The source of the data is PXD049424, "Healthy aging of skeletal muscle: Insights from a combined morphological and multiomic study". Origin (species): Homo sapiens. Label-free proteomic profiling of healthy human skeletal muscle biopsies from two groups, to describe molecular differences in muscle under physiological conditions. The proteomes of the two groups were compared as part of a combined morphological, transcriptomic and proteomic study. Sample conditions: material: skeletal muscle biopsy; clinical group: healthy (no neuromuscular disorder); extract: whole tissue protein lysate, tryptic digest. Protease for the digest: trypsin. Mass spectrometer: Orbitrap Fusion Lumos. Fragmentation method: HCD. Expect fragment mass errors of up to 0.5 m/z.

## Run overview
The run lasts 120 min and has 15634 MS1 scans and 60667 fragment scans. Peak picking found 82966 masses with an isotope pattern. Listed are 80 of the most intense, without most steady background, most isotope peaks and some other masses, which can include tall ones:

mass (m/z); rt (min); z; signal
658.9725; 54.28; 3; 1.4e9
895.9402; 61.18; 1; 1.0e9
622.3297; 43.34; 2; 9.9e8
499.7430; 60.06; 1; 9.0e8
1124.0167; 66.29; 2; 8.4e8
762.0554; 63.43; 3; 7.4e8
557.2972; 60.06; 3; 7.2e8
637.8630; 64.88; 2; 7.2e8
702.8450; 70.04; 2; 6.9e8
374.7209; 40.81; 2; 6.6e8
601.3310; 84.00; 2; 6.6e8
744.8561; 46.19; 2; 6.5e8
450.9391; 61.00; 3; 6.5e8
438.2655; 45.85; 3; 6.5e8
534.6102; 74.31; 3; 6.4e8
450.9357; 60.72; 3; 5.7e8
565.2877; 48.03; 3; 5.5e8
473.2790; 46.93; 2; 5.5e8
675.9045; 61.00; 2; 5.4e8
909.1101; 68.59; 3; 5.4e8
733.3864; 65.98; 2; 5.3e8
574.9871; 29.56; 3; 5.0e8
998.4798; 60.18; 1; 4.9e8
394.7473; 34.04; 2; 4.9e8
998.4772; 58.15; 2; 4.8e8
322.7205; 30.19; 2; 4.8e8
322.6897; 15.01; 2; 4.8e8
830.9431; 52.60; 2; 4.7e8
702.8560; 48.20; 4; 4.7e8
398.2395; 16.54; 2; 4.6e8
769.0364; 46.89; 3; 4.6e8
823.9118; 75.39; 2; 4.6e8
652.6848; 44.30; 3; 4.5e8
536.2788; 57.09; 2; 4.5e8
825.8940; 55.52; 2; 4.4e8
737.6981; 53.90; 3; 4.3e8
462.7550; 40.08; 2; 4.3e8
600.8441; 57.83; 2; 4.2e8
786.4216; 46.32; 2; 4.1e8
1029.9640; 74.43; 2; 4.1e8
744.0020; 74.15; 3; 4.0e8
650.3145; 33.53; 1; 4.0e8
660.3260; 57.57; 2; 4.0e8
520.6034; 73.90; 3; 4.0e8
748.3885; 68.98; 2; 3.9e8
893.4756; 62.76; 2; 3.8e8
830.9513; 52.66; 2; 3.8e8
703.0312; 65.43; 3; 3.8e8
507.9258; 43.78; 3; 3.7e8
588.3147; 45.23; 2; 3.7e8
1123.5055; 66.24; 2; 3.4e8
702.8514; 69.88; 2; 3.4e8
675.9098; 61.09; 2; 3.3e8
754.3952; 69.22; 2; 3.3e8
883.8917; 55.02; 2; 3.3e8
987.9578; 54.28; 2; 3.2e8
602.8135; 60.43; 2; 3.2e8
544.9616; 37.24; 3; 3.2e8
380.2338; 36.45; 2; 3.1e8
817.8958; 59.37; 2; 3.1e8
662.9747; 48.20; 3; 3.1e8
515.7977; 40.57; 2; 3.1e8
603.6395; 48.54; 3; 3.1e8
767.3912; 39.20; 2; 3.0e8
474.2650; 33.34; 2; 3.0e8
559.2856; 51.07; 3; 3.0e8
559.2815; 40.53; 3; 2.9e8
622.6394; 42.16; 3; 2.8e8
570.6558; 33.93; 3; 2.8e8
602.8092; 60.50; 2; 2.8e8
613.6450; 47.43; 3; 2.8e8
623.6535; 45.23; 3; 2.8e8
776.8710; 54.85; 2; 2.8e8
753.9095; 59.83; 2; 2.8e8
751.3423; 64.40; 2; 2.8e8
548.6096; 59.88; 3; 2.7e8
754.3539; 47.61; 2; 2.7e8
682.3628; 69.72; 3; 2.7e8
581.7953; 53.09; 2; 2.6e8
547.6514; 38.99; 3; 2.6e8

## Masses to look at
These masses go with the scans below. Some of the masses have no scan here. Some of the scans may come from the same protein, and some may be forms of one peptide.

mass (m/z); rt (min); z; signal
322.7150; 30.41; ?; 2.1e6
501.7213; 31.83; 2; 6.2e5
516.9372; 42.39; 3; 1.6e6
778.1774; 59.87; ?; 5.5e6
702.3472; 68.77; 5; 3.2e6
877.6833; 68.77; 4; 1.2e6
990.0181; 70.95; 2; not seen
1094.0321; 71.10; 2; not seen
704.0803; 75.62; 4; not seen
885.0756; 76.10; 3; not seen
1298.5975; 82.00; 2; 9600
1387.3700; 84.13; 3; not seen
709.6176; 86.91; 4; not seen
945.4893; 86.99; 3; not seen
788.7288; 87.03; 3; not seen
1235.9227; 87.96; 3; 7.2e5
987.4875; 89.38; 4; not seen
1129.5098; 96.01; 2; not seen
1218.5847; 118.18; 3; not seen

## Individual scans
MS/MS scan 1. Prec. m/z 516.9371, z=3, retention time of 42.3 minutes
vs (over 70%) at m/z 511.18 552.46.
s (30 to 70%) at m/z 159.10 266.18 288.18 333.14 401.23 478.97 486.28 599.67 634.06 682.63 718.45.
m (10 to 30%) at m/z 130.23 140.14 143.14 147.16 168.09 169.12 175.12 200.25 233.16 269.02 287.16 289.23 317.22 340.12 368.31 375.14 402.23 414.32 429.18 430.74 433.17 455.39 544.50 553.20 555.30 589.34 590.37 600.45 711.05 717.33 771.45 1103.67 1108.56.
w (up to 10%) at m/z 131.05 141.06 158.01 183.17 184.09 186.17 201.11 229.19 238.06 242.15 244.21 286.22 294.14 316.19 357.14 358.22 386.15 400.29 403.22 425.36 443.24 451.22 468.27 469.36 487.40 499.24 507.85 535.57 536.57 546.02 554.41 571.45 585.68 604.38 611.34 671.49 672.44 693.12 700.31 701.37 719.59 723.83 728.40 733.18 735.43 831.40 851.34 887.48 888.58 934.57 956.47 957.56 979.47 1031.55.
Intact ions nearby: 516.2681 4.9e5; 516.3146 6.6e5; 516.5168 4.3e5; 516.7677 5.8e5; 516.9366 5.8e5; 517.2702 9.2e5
Candidate: QGPYFERPLQWK (confidence 0.99)
Protein: Myomesin-3 (MYOM3, Q5VTT5)
Fragment ions: 147.16 is y1, 333.14 is y2, 671.49 is y5, 414.32 is y6^2, 956.47 is y7, 478.97 is y7^2, 1103.67 is y8, 552.46 is y8^2, 634.06 is y9^2, 682.63 is y10^2, 711.05 is y11^2, 186.17 is b2, 316.19 is y2-17, 443.24 is y3-18, 168.09 is b2-18, 266.18 is b3-17, 429.18 is b4-17, 430.74 is b7-18^2, 957.56 is b8-18, 158.01 is a2, 511.18 is precursor-18^3, 159.10 is immonium W

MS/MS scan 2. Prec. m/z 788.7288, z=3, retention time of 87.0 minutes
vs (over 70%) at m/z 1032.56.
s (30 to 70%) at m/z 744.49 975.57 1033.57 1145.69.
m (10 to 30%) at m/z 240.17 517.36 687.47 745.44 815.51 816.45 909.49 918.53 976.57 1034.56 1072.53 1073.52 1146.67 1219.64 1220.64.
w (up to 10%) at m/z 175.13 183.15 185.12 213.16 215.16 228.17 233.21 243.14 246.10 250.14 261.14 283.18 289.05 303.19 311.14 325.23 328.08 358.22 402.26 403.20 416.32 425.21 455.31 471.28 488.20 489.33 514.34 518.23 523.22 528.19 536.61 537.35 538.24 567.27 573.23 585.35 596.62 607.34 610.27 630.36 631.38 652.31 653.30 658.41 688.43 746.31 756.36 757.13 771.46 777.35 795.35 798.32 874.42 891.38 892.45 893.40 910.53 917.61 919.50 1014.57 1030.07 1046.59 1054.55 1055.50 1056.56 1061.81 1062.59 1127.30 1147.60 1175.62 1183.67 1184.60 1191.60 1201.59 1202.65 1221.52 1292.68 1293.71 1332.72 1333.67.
Candidate: EKPDDPLNYFLGGCAGGLTLGAR (confidence 0.99)
Protein: NADH dehydrogenase [ubiquinone] 1 alpha subcomplex subunit 11 (NDUFA11, Q86Y39)
Fragment ions: 175.13 is y1, 303.19 is y3, 416.32 is y4, 517.36 is y5, 630.36 is y6, 687.47 is y7, 744.49 is y8, 815.51 is y9, 918.53 is y10, 975.57 is y11, 1032.56 is y12, 1145.69 is y13, 1292.68 is y14, 585.35 is b5, 795.35 is b7, 909.49 is b8, 1072.53 is b9, 1219.64 is b10, 1332.72 is b11, 228.17 is y2-18, 240.17 is b2-18, 567.27 is b5-18, 1055.50 is b9-17, 1201.59 is b10-18, 518.23 is y5 isotope, 688.43 is y7 isotope, 745.44 is y8 isotope, 816.45 is y9 isotope, 910.53 is b8 isotope, 919.50 is y10 isotope, 976.57 is y11 isotope, 1033.57 is y12 isotope, 1056.56 is b9-17 isotope, 1073.52 is b9 isotope, 1146.67 is y13 isotope, 1220.64 is b10 isotope, 1293.71 is y14 isotope, 1333.67 is b11 isotope

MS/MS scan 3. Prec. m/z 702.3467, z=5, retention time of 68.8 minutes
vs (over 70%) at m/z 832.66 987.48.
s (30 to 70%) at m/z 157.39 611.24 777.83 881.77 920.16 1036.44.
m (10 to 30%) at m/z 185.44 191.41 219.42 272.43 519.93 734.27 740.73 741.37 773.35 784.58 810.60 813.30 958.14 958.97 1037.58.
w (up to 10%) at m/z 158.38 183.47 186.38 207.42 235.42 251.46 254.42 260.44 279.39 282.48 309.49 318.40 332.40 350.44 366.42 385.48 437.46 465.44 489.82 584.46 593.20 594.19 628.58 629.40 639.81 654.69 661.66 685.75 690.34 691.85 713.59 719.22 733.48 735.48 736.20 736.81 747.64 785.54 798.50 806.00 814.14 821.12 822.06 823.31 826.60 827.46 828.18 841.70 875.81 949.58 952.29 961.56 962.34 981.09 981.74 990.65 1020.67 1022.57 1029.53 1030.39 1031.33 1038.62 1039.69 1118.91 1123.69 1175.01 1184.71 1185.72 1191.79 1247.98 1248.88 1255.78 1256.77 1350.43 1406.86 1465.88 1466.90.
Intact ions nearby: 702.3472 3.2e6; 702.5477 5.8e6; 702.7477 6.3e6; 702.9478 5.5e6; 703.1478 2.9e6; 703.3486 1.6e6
Candidate: ALSMFSDDFGSFMRPHSEPLAFPARPGGAGNIK (confidence 0.90)
Protein: Heat shock protein beta-7 (HSPB7, Q9UBY9)
Fragment ions: 260.44 is y2, 713.59 is y8, 1184.71 is y12, 1255.78 is y13, 1465.88 is y15, 733.48 is y15^2, 841.70 is y17^2, 958.97 is y19^2, 813.30 is y23^3, 1247.98 is y24^2, 185.44 is b2, 272.43 is b3, 254.42 is b3-18, 385.48 is b4-18, 157.39 is a2, 1185.72 is y12 isotope, 1256.77 is y13 isotope

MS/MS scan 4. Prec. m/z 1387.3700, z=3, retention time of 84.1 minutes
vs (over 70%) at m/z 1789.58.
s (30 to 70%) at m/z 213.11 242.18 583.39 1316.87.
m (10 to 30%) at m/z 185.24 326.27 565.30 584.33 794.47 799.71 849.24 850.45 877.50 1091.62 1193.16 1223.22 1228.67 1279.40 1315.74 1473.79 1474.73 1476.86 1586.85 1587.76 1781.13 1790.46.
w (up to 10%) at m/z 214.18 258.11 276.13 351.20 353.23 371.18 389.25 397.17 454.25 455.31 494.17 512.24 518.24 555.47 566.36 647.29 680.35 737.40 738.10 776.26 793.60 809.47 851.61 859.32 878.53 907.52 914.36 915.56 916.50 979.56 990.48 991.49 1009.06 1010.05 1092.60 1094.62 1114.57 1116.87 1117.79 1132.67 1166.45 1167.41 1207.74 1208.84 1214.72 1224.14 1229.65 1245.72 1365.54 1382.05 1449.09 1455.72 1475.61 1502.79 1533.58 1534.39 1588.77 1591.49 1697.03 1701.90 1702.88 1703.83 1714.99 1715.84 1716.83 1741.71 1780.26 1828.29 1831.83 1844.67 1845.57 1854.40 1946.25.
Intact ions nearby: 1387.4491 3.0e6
Candidate: VILKEPGLEDLGTYSVIVTDADEDISASHTLTEEELEK via the M+1 peak (confidence 0.99)
Protein: Myomesin-3 (MYOM3, Q5VTT5)
Fragment ions: 276.13 is y2, 389.25 is y3, 518.24 is y4, 647.29 is y5, 877.50 is y7, 990.48 is y8, 1091.62 is y9, 1228.67 is y10, 1315.74 is y11, 1473.79 is y13, 1586.85 is y14, 1701.90 is y15, 1009.06 is y18^2, 1116.87 is y20^2, 1223.22 is y22^2, 1476.86 is y27^2, 1533.58 is y28^2, 1193.16 is y33^3, 213.11 is b2, 326.27 is b3, 454.25 is b4, 583.39 is b5, 680.35 is b6, 979.56 is b9, 1094.62 is b10, 1207.74 is b11, 1714.99 is b16, 258.11 is y2-18, 1455.72 is y13-18, 1697.03 is b16-18, 185.24 is a2, 555.47 is a5, 849.24 is y23^3 or b16-18^2, 584.33 is b5 isotope, 878.53 is y7 isotope, 1092.60 is y9 isotope, 1208.84 is b11 isotope, 1474.73 is y13 isotope, 1587.76 is y14 isotope, 1715.84 is b16 isotope

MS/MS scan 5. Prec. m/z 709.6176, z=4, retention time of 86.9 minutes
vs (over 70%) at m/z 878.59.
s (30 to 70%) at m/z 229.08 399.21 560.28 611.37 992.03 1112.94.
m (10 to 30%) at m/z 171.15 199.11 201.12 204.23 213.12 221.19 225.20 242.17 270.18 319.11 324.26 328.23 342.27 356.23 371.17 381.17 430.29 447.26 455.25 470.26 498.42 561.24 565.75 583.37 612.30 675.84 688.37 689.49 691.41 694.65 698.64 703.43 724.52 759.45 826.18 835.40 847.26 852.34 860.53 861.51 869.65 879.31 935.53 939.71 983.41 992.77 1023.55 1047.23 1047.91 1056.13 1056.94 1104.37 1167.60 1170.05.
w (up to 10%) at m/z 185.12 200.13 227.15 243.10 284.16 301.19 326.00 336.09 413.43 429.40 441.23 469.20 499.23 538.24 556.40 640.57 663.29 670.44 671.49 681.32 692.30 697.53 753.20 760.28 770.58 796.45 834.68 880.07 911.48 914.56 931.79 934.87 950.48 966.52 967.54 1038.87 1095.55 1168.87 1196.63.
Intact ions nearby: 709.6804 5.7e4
Candidate: GLVEVIIQNLSEEDKGSYTAQLQDGK via the M+1 peak (confidence 0.95)
Protein: Myomesin-3 (MYOM3, Q5VTT5)
Fragment ions: 204.23 is y2, 319.11 is y3, 447.26 is y4, 560.28 is y5, 688.37 is y6, 759.45 is y7, 860.53 is y8, 1023.55 is y9, 1167.60 is y11, 878.59 is y16^2, 934.87 is y17^2, 992.03 is y18^2, 1056.13 is y19^2, 1112.94 is y20^2, 171.15 is b2, 270.18 is b3, 399.21 is b4, 611.37 is b6, 724.52 is b7, 966.52 is b9, 301.19 is y3-18, 242.17 is a3, 770.58 is y14^2 or b14^2, 561.24 is y5 isotope, 612.30 is b6 isotope, 689.49 is y6 isotope, 760.28 is y7 isotope

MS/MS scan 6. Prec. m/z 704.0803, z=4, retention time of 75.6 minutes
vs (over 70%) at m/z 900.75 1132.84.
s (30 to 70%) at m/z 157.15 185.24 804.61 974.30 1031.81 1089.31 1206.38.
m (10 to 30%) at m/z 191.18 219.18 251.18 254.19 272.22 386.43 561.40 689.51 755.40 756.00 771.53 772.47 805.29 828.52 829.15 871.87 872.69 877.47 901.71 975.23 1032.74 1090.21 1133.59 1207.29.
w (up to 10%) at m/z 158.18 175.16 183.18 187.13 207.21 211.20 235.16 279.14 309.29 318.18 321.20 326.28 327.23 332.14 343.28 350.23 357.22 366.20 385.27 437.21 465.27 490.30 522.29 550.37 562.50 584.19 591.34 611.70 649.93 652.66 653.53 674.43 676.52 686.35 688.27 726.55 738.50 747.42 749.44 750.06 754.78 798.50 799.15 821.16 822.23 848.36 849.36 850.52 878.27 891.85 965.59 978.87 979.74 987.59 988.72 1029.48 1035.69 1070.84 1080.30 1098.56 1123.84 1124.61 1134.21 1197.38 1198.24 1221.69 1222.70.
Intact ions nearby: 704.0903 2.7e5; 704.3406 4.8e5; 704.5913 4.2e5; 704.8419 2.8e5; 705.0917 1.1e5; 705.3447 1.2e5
Against scan 3, this peptide measures about 694.41 Da lighter. Recurring here: that scan's b2 and b3. Shifted by that mass, divided by the ion's charge: scan 3's y12 to 490.30 (y4 here), y13 to 561.40 (y5 here), y15 to 771.53 (y7 here), y15^2 to 386.43 (y7^2 here), y24^2 to 900.75 (y16^2 here).
Candidate: ALSMFSDDFGSFMRPHSEPLAFPAR (confidence 0.90)
Protein: Heat shock protein beta-7 (HSPB7, Q9UBY9)
Fragment ions: 175.16 is y1, 343.28 is y3, 490.30 is y4, 561.40 is y5, 674.43 is y6, 771.53 is y7, 386.43 is y7^2, 987.59 is y9, 1221.69 is y11, 689.51 is y12^2, 828.52 is y14^2, 900.75 is y16^2, 974.30 is y17^2, 1031.81 is y18^2, 688.27 is y18^3, 1089.31 is y19^2, 726.55 is y19^3, 1132.84 is y20^2, 1206.38 is y21^2, 804.61 is y21^3, 877.47 is y23^3, 185.24 is b2, 272.22 is b3, 550.37 is b5, 326.28 is y3-17, 1123.84 is y20-18^2, 254.19 is b3-18, 385.27 is b4-18, 849.36 is b8-18, 157.15 is y1-18 or a2, 562.50 is y5 isotope, 772.47 is y7 isotope, 850.52 is b8-18 isotope, 988.72 is y9 isotope, 1222.70 is y11 isotope

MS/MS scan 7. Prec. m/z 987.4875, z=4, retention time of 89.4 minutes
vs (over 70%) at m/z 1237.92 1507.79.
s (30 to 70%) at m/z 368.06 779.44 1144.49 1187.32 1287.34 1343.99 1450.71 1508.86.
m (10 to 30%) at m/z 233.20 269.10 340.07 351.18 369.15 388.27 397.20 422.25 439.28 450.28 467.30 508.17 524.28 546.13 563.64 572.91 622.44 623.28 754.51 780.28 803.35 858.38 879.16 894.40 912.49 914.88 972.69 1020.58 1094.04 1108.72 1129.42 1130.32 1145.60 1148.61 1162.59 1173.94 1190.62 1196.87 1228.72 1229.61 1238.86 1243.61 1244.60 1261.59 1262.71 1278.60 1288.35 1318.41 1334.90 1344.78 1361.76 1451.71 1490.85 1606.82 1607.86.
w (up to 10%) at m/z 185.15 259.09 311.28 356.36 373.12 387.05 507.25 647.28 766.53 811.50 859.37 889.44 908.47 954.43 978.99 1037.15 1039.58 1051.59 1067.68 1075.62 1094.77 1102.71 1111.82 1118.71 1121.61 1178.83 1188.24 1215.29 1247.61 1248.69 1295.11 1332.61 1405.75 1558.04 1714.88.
Candidate: EPGLEDLGTYSVIVTDADEDISASHTLTEEELEKLK (confidence 0.98)
Protein: Myomesin-3 (MYOM3, Q5VTT5)
Fragment ions: 388.27 is y3, 1118.71 is y9, 1332.61 is y11, 1714.88 is y15, 1094.04 is y19^2, 1129.42 is y20^2, 1187.32 is y21^2, 1237.92 is y22^2, 1287.34 is y23^2, 1343.99 is y24^2, 397.20 is b4, 754.51 is b7, 811.50 is b8, 912.49 is b9, 1075.62 is b10, 1162.59 is b11, 1261.59 is b12, 508.17 is b5-18, 894.40 is b9-18, 1144.49 is b11-18, 1243.61 is b12-18, 1051.59 is b20-18^2, 1145.60 is b11-18 isotope, 1244.60 is b12-18 isotope, 1262.71 is b12 isotope

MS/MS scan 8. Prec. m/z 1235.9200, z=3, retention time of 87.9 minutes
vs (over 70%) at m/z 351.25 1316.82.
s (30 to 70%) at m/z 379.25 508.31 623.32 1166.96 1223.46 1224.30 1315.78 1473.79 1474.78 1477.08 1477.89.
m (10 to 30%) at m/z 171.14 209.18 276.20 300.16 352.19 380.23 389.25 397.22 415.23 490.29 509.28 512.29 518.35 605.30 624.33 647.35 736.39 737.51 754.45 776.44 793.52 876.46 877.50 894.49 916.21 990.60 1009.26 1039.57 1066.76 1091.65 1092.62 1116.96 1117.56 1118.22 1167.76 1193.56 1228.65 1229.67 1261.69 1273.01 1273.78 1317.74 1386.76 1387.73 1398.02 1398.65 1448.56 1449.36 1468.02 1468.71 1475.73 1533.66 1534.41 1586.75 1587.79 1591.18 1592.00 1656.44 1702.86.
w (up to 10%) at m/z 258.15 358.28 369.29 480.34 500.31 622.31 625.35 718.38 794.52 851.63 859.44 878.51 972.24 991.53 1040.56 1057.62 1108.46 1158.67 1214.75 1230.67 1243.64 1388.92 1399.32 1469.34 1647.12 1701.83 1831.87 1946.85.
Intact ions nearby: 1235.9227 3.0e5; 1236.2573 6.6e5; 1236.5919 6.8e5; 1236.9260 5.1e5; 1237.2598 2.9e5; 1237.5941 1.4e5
Relative to scan 7, the neutral mass is about 241.18 Da lighter. Recurring here: scan 7's b4, b7 and b12. Shifted by that mass, divided by the ion's charge: scan 7's y9 to 877.50 (y7 here), y11 to 1091.65 (y9 here), y20^2 to 1009.26 (y18^2 here), y21^2 to 1066.76 (y19^2 here), y23^2 to 1166.96 (y21^2 here).
Candidate: EPGLEDLGTYSVIVTDADEDISASHTLTEEELEK (confidence 0.99)
Protein: Myomesin-3 (MYOM3, Q5VTT5)
Fragment ions: 276.20 is y2, 389.25 is y3, 518.35 is y4, 647.35 is y5, 776.44 is y6, 877.50 is y7, 990.60 is y8, 1091.65 is y9, 1228.65 is y10, 1315.78 is y11, 1386.76 is y12, 1586.75 is y14, 1701.83 is y15, 851.63 is y15^2, 916.21 is y16^2, 1009.26 is y18^2, 1066.76 is y19^2, 1166.96 is y21^2, 1223.46 is y22^2, 1273.01 is y23^2, 1398.02 is y25^2, 1448.56 is y26^2, 1477.08 is y27^2, 1533.66 is y28^2, 1591.18 is y29^2, 397.22 is b4, 754.45 is b7, 1261.69 is b12, 258.15 is y2-18, 500.31 is y4-18, 859.44 is y7-18, 209.18 is b2-18, 379.25 is b4-18, 508.31 is b5-18, 623.32 is b6-18, 736.39 is b7-18, 793.52 is b8-18, 894.49 is b9-18, 1243.64 is b12-18, 369.29 is a4, 1116.96 is y20^2 or b21^2, 1473.79 is y13 or b14, 380.23 is b4-18 isotope, 509.28 is b5-18 isotope, 624.33 is b6-18 isotope, 794.52 is b8-18 isotope, 878.51 is y7 isotope, 991.53 is y8 isotope, 1092.62 is y9 isotope, 1229.67 is y10 isotope, 1387.73 is y12 isotope, 1587.79 is y14 isotope, 1702.86 is y15 isotope

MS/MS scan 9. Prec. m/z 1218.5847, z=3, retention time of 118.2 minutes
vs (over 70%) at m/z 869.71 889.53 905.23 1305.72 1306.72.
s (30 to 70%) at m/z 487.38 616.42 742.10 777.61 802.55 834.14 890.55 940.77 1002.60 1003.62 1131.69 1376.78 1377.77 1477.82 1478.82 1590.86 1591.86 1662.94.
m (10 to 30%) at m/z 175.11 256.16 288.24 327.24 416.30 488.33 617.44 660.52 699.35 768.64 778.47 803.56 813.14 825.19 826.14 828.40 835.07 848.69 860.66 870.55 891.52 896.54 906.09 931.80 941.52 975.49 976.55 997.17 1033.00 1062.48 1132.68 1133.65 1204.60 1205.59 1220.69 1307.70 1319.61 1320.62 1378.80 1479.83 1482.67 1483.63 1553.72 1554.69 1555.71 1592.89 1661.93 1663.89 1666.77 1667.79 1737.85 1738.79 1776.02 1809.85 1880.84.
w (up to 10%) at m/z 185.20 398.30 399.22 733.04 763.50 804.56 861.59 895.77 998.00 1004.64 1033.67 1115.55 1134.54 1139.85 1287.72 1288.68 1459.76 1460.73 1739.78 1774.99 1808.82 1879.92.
Candidate: SSEEEHEFSAADYALAAALALTASSELSWEAQLR (confidence 0.99)
Protein: Myomesin-3 (MYOM3, Q5VTT5)
Fragment ions: 288.24 is y2, 416.30 is y3, 487.38 is y4, 616.42 is y5, 802.55 is y6, 889.53 is y7, 1002.60 is y8, 1131.69 is y9, 1305.72 is y11, 1376.78 is y12, 1477.82 is y13, 1590.86 is y14, 1661.93 is y15, 1774.99 is y16, 699.35 is b6, 828.40 is b7, 975.49 is b8, 1062.48 is b9, 1204.60 is b11, 1319.61 is b12, 660.52 is b12^2, 1482.67 is b13, 742.10 is b13^2, 1553.72 is b14, 777.61 is b14^2, 1666.77 is b15, 834.14 is b15^2, 1737.85 is b16, 869.71 is b16^2, 1808.82 is b17, 905.23 is b17^2, 1879.92 is b18, 940.77 is b18^2, 997.17 is b19^2, 1139.85 is b22^2, 398.30 is y3-18, 1288.68 is y11-17, 1459.76 is y13-18, 1460.73 is y13-17, 1115.55 is b10-18, 175.11 is b2 or y1, 1287.72 is y11-18 or y25-18^2, 617.44 is y5 isotope, 803.56 is y6 isotope, 890.55 is y7 isotope, 976.55 is b8 isotope, 1003.62 is y8 isotope, 1132.68 is y9 isotope, 1205.59 is b11 isotope, 1306.72 is y11 isotope, 1320.62 is b12 isotope, 1377.77 is y12 isotope, 1483.63 is b13 isotope, 1554.69 is b14 isotope, 1591.86 is y14 isotope, 1662.94 is y15 isotope, 1667.79 is b15 isotope, 1738.79 is b16 isotope, 1880.84 is b18 isotope

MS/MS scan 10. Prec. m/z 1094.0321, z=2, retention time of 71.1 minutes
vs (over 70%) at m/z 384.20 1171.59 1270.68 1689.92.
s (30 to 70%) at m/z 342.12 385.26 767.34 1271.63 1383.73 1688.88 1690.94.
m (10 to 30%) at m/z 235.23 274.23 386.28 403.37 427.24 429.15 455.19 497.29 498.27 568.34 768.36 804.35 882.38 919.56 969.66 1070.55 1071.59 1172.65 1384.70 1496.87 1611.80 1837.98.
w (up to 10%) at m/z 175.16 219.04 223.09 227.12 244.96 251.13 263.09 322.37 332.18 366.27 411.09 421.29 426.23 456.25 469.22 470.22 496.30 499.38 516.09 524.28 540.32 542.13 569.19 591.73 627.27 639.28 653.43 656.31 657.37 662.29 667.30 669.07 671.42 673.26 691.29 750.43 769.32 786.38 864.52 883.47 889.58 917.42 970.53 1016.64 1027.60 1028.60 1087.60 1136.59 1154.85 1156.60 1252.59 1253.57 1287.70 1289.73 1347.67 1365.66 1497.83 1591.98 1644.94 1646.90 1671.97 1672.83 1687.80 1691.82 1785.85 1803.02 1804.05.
Candidate: DFSPEDIIVTTSN[Deamidated]NHIEVR (confidence 0.80) / DFSPEDIIVTTSNN[Deamidated]HIEVR (confidence 0.20)
The doubt is over which residue is modified.
Protein: Heat shock protein beta-7 (HSPB7, Q9UBY9)
Fragment ions (first sequence): 175.16 is y1, 274.23 is y2, 403.37 is y3, 653.43 is y5, 767.34 is y6, 882.38 is y7, 969.66 is y8, 1070.55 is y9, 1171.59 is y10, 1270.68 is y11, 1383.73 is y12, 1496.87 is y13, 1611.80 is y14, 1837.98 is y16, 919.56 is y16^2, 263.09 is b2, 691.29 is b6, 804.35 is b7, 917.42 is b8, 1016.64 is b9, 498.27 is y4-18, 750.43 is y6-17, 864.52 is y7-18, 1252.59 is y11-18, 1365.66 is y12-18, 1027.60 is y18-18^2, 244.96 is b2-18, 332.18 is b3-18, 429.15 is b4-18, 673.26 is b6-18, 786.38 is b7-18, 1287.70 is b12-18, 235.23 is a2, 889.58 is a8, 768.36 is y6 isotope, 883.47 is y7 isotope, 970.53 is y8 isotope, 1071.59 is y9 isotope, 1172.65 is y10 isotope, 1271.63 is y11 isotope, 1384.70 is y12 isotope, 1497.83 is y13 isotope

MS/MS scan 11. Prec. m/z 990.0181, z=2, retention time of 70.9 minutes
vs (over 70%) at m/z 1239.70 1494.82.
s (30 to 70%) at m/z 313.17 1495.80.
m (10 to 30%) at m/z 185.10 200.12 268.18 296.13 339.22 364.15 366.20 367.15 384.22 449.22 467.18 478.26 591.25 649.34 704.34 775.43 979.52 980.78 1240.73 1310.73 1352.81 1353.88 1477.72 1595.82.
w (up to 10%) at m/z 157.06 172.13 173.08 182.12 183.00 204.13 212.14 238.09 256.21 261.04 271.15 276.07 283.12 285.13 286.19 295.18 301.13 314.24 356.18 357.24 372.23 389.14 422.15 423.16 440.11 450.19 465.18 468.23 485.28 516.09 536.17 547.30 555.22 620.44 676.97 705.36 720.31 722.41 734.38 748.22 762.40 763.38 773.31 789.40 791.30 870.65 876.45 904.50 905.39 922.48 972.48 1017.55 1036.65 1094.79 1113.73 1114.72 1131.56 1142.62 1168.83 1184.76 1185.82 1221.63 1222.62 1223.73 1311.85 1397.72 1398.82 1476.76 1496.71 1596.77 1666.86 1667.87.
Candidate: QALATPSAPYGFALLNC[Carbamidomethyl]GK (confidence 0.90)
Protein: Myomesin-3 (MYOM3, Q5VTT5)
Fragment ions: 204.13 is y2, 364.15 is y3, 478.26 is y4, 591.25 is y5, 704.34 is y6, 775.43 is y7, 922.48 is y8, 979.52 is y9, 1142.62 is y10, 1239.70 is y11, 620.44 is y11^2, 1310.73 is y12, 1397.72 is y13, 1494.82 is y14, 748.22 is y14^2, 1595.82 is y15, 1666.86 is y16, 200.12 is b2, 313.17 is b3, 384.22 is b4, 485.28 is b5, 904.50 is y8-18, 1221.63 is y11-18, 1222.62 is y11-17, 1476.76 is y14-18, 1477.72 is y14-17, 182.12 is b2-18, 183.00 is b2-17, 295.18 is b3-18, 296.13 is b3-17, 366.20 is b4-18, 467.18 is b5-18, 722.41 is b8-18, 172.13 is a2, 285.13 is a3, 356.18 is a4, 972.48 is a10, 980.78 is precursor-18^2, 705.36 is y6 isotope, 1223.73 is y11-17 isotope, 1240.73 is y11 isotope, 1311.85 is y12 isotope, 1398.82 is y13 isotope, 1495.80 is y14 isotope, 1596.77 is y15 isotope, 1667.87 is y16 isotope

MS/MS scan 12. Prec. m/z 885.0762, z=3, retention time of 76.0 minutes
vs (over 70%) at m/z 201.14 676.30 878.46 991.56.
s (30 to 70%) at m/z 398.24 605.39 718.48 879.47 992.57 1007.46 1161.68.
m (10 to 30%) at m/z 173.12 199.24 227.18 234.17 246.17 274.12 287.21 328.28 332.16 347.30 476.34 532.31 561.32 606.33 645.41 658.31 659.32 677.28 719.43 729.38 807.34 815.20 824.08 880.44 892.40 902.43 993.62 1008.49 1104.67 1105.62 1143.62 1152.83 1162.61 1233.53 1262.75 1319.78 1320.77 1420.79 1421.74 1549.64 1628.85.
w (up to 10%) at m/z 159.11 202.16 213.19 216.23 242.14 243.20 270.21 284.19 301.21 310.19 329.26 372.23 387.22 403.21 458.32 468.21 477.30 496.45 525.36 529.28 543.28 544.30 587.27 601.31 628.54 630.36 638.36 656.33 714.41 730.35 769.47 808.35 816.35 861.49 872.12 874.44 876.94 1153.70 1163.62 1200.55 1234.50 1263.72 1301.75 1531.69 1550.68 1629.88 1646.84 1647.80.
Candidate: AEMPDGQYDPETGTGLLC[Carbamidomethyl]IEELSK (confidence 0.99)
Protein: Myomesin-3 (MYOM3, Q5VTT5)
Fragment ions: 234.17 is y2, 347.30 is y3, 476.34 is y4, 605.39 is y5, 718.48 is y6, 878.46 is y7, 991.56 is y8, 496.45 is y8^2, 1104.67 is y9, 1161.68 is y10, 1262.75 is y11, 1319.78 is y12, 1420.79 is y13, 1646.84 is y15, 824.08 is y15^2, 201.14 is b2, 332.16 is b3, 601.31 is b6, 301.21 is b6^2, 729.38 is b7, 892.40 is b8, 1007.46 is b9, 1233.53 is b11, 1549.64 is b15, 216.23 is y2-18, 458.32 is y4-18, 861.49 is y7-17, 1143.62 is y10-18, 1301.75 is y12-18, 1628.85 is y15-18, 874.44 is b8-18, 1531.69 is b15-18, 173.12 is a2, 477.30 is y4 isotope, 606.33 is y5 isotope, 719.43 is y6 isotope, 730.35 is b7 isotope, 879.47 is y7 isotope, 992.57 is y8 isotope, 1008.49 is b9 isotope, 1105.62 is y9 isotope, 1162.61 is y10 isotope, 1234.50 is b11 isotope, 1263.72 is y11 isotope, 1320.77 is y12 isotope, 1421.74 is y13 isotope, 1550.68 is b15 isotope, 1629.88 is y15-18 isotope, 1647.80 is y15 isotope

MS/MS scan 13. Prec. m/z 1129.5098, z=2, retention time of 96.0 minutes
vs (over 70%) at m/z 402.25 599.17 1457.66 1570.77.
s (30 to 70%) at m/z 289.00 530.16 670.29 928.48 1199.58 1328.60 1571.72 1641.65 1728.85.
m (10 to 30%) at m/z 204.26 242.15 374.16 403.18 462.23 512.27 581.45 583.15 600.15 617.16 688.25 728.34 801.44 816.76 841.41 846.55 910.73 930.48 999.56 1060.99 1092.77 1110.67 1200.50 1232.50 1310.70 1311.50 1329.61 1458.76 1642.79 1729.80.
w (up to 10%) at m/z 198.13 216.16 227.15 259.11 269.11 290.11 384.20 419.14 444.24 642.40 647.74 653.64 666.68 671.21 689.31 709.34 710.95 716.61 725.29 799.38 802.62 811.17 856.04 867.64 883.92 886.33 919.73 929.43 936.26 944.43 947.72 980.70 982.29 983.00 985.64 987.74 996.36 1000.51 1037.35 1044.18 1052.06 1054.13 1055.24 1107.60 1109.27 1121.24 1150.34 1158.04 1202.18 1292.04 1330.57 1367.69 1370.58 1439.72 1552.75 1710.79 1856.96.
Candidate: unidentified

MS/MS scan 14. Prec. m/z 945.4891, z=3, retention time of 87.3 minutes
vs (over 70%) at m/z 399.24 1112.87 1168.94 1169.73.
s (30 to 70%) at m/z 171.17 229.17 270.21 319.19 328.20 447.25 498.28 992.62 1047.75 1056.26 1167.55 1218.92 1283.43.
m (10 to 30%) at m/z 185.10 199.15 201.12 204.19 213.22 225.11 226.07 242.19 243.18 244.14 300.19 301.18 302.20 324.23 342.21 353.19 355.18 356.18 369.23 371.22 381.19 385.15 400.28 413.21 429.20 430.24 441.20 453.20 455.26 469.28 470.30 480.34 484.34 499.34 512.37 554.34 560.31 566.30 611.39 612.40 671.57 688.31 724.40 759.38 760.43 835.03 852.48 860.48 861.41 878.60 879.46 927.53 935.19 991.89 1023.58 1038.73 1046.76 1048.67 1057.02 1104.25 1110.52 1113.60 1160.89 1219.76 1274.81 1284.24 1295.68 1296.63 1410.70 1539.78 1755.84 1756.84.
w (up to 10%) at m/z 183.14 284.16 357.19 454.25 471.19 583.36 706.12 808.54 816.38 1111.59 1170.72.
Candidate: GLVEVIIQNLSEEDKGSYTAQLQDGK (confidence 0.99)
Protein: Myomesin-3 (MYOM3, Q5VTT5)
Fragment ions: 204.19 is y2, 319.19 is y3, 447.25 is y4, 560.31 is y5, 688.31 is y6, 759.38 is y7, 860.48 is y8, 1023.58 is y9, 512.37 is y9^2, 1110.52 is y10, 1167.55 is y11, 1295.68 is y12, 1410.70 is y13, 706.12 is y13^2, 1755.84 is y16, 878.60 is y16^2, 935.19 is y17^2, 991.89 is y18^2, 1056.26 is y19^2, 1112.87 is y20^2, 1168.94 is y21^2, 1218.92 is y22^2, 1283.43 is y23^2, 171.17 is b2, 270.21 is b3, 399.24 is b4, 498.28 is b5, 611.39 is b6, 724.40 is b7, 852.48 is b8, 1038.73 is b19^2, 429.20 is y4-18, 430.24 is y4-17, 381.19 is b4-18, 480.34 is b5-18, 242.19 is a3, 470.30 is a5, 583.36 is a6, 1539.78 is y14 or b14, 400.28 is b4 isotope, 499.34 is b5 isotope, 612.40 is b6 isotope, 760.43 is y7 isotope, 1296.63 is y12 isotope, 1756.84 is y16 isotope

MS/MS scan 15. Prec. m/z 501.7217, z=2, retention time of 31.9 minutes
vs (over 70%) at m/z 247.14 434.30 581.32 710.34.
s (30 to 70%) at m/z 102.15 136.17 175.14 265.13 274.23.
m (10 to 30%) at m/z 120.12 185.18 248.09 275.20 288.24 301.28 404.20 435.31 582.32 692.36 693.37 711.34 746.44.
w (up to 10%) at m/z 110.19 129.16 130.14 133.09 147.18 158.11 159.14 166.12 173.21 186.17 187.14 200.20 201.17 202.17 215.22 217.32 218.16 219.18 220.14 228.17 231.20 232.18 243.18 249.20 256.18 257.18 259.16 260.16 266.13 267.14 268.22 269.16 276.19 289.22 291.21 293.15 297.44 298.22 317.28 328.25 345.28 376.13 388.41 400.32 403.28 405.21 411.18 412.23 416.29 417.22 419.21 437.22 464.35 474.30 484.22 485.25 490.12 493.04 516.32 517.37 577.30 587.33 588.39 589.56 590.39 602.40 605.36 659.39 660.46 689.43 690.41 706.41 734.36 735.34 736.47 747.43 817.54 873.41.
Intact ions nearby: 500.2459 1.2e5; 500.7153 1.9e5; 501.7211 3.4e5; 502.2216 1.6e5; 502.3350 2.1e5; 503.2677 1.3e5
Candidate: EYEFC[Carbamidomethyl]VR (confidence 0.99)
Protein: Myomesin-3 (MYOM3, Q5VTT5)
Fragment ions: 175.14 is y1, 274.23 is y2, 434.30 is y3, 581.32 is y4, 710.34 is y5, 873.41 is y6, 293.15 is b2, 158.11 is y1-17, 256.18 is y2-18, 417.22 is y3-17, 692.36 is y5-18, 404.20 is b3-18, 102.15 is a1, 265.13 is a2, 120.12 is immonium F, 136.17 is immonium Y, 405.21 is b3-18 isotope, 435.31 is y3 isotope, 582.32 is y4 isotope, 711.34 is y5 isotope

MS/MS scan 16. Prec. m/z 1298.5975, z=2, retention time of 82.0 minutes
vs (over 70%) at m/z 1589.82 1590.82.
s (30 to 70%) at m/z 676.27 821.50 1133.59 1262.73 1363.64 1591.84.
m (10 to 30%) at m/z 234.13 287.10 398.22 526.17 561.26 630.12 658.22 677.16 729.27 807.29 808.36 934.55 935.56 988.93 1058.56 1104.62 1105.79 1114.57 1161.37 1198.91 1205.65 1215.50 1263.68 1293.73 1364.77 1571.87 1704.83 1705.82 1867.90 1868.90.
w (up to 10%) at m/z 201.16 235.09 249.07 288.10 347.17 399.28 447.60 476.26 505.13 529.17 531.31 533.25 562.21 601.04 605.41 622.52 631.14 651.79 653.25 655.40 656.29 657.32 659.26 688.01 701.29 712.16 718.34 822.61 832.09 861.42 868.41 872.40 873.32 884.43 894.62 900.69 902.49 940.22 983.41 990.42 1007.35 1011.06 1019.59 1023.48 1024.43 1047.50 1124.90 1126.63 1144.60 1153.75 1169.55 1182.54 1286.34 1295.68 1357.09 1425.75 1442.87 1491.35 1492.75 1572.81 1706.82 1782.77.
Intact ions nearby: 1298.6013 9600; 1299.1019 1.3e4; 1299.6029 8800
Compared with scan 12, the neutral mass is about 57.03 Da lighter. Shared peaks include that scan's b2, b7, b9, y2, y3, y4, y5 and y6. Shifted by that mass: scan 12's y7 to 821.50, y8 to 934.55, y9 to 1047.50, y10 to 1104.62, y11 to 1205.65.
Candidate: AEMPDGQYDPETGTGLLCIEELSK (confidence 0.99)
Protein: Myomesin-3 (MYOM3, Q5VTT5)
Fragment ions: 234.13 is y2, 347.17 is y3, 476.26 is y4, 605.41 is y5, 718.34 is y6, 821.50 is y7, 934.55 is y8, 1047.50 is y9, 1104.62 is y10, 1205.65 is y11, 1262.73 is y12, 1363.64 is y13, 1589.82 is y15, 1704.83 is y16, 1867.90 is y17, 201.16 is b2, 729.27 is b7, 1007.35 is b9, 526.17 is b5-18, 990.42 is b9-17, 1215.50 is b11-18, 822.61 is y7 isotope, 935.56 is y8 isotope, 1105.79 is y10 isotope, 1263.68 is y12 isotope, 1364.77 is y13 isotope, 1590.82 is y15 isotope, 1868.90 is y17 isotope

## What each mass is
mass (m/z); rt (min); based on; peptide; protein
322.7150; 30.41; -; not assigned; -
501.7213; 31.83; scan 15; EYEFC[Carbamidomethyl]VR; MYOM3
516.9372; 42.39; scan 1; QGPYFERPLQWK; MYOM3
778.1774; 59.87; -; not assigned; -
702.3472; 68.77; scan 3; ALSMFSDDFGSFMRPHSEPLAFPARPGGAGNIK; HSPB7
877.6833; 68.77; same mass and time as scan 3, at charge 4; ALSMFSDDFGSFMRPHSEPLAFPARPGGAGNIK; HSPB7
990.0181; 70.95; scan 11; QALATPSAPYGFALLNC[Carbamidomethyl]GK; MYOM3
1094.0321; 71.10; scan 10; DFSPEDIIVTTSN[Deamidated]NHIEVR (site uncertain); HSPB7
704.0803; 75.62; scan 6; ALSMFSDDFGSFMRPHSEPLAFPAR; HSPB7
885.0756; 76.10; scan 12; AEMPDGQYDPETGTGLLC[Carbamidomethyl]IEELSK; MYOM3
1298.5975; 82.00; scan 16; AEMPDGQYDPETGTGLLCIEELSK; MYOM3
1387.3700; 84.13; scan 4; VILKEPGLEDLGTYSVIVTDADEDISASHTLTEEELEK via the M+1 peak; MYOM3
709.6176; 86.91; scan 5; GLVEVIIQNLSEEDKGSYTAQLQDGK via the M+1 peak; MYOM3
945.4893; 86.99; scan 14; GLVEVIIQNLSEEDKGSYTAQLQDGK; MYOM3
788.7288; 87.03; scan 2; EKPDDPLNYFLGGCAGGLTLGAR; NDUFA11
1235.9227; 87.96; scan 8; EPGLEDLGTYSVIVTDADEDISASHTLTEEELEK; MYOM3
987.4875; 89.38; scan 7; EPGLEDLGTYSVIVTDADEDISASHTLTEEELEKLK; MYOM3
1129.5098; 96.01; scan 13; not assigned; -
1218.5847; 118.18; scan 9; SSEEEHEFSAADYALAAALALTASSELSWEAQLR; MYOM3

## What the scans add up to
- Scans 1, 4, 5, 7, 8, 9, 11, 12, 14, 15 and 16: 9 peptides of Myomesin-3 (MYOM3, Q5VTT5). These scans cover residues 53-86, 668-674, 695-713, 956-995, 1061-1086, 1118-1129 and 1158-1181 of its 1437 residues.
- Scans 3, 6 and 10: 3 peptides of Heat shock protein beta-7 (HSPB7, Q9UBY9). These scans cover residues 44-76 and 90-108 of its 170 residues.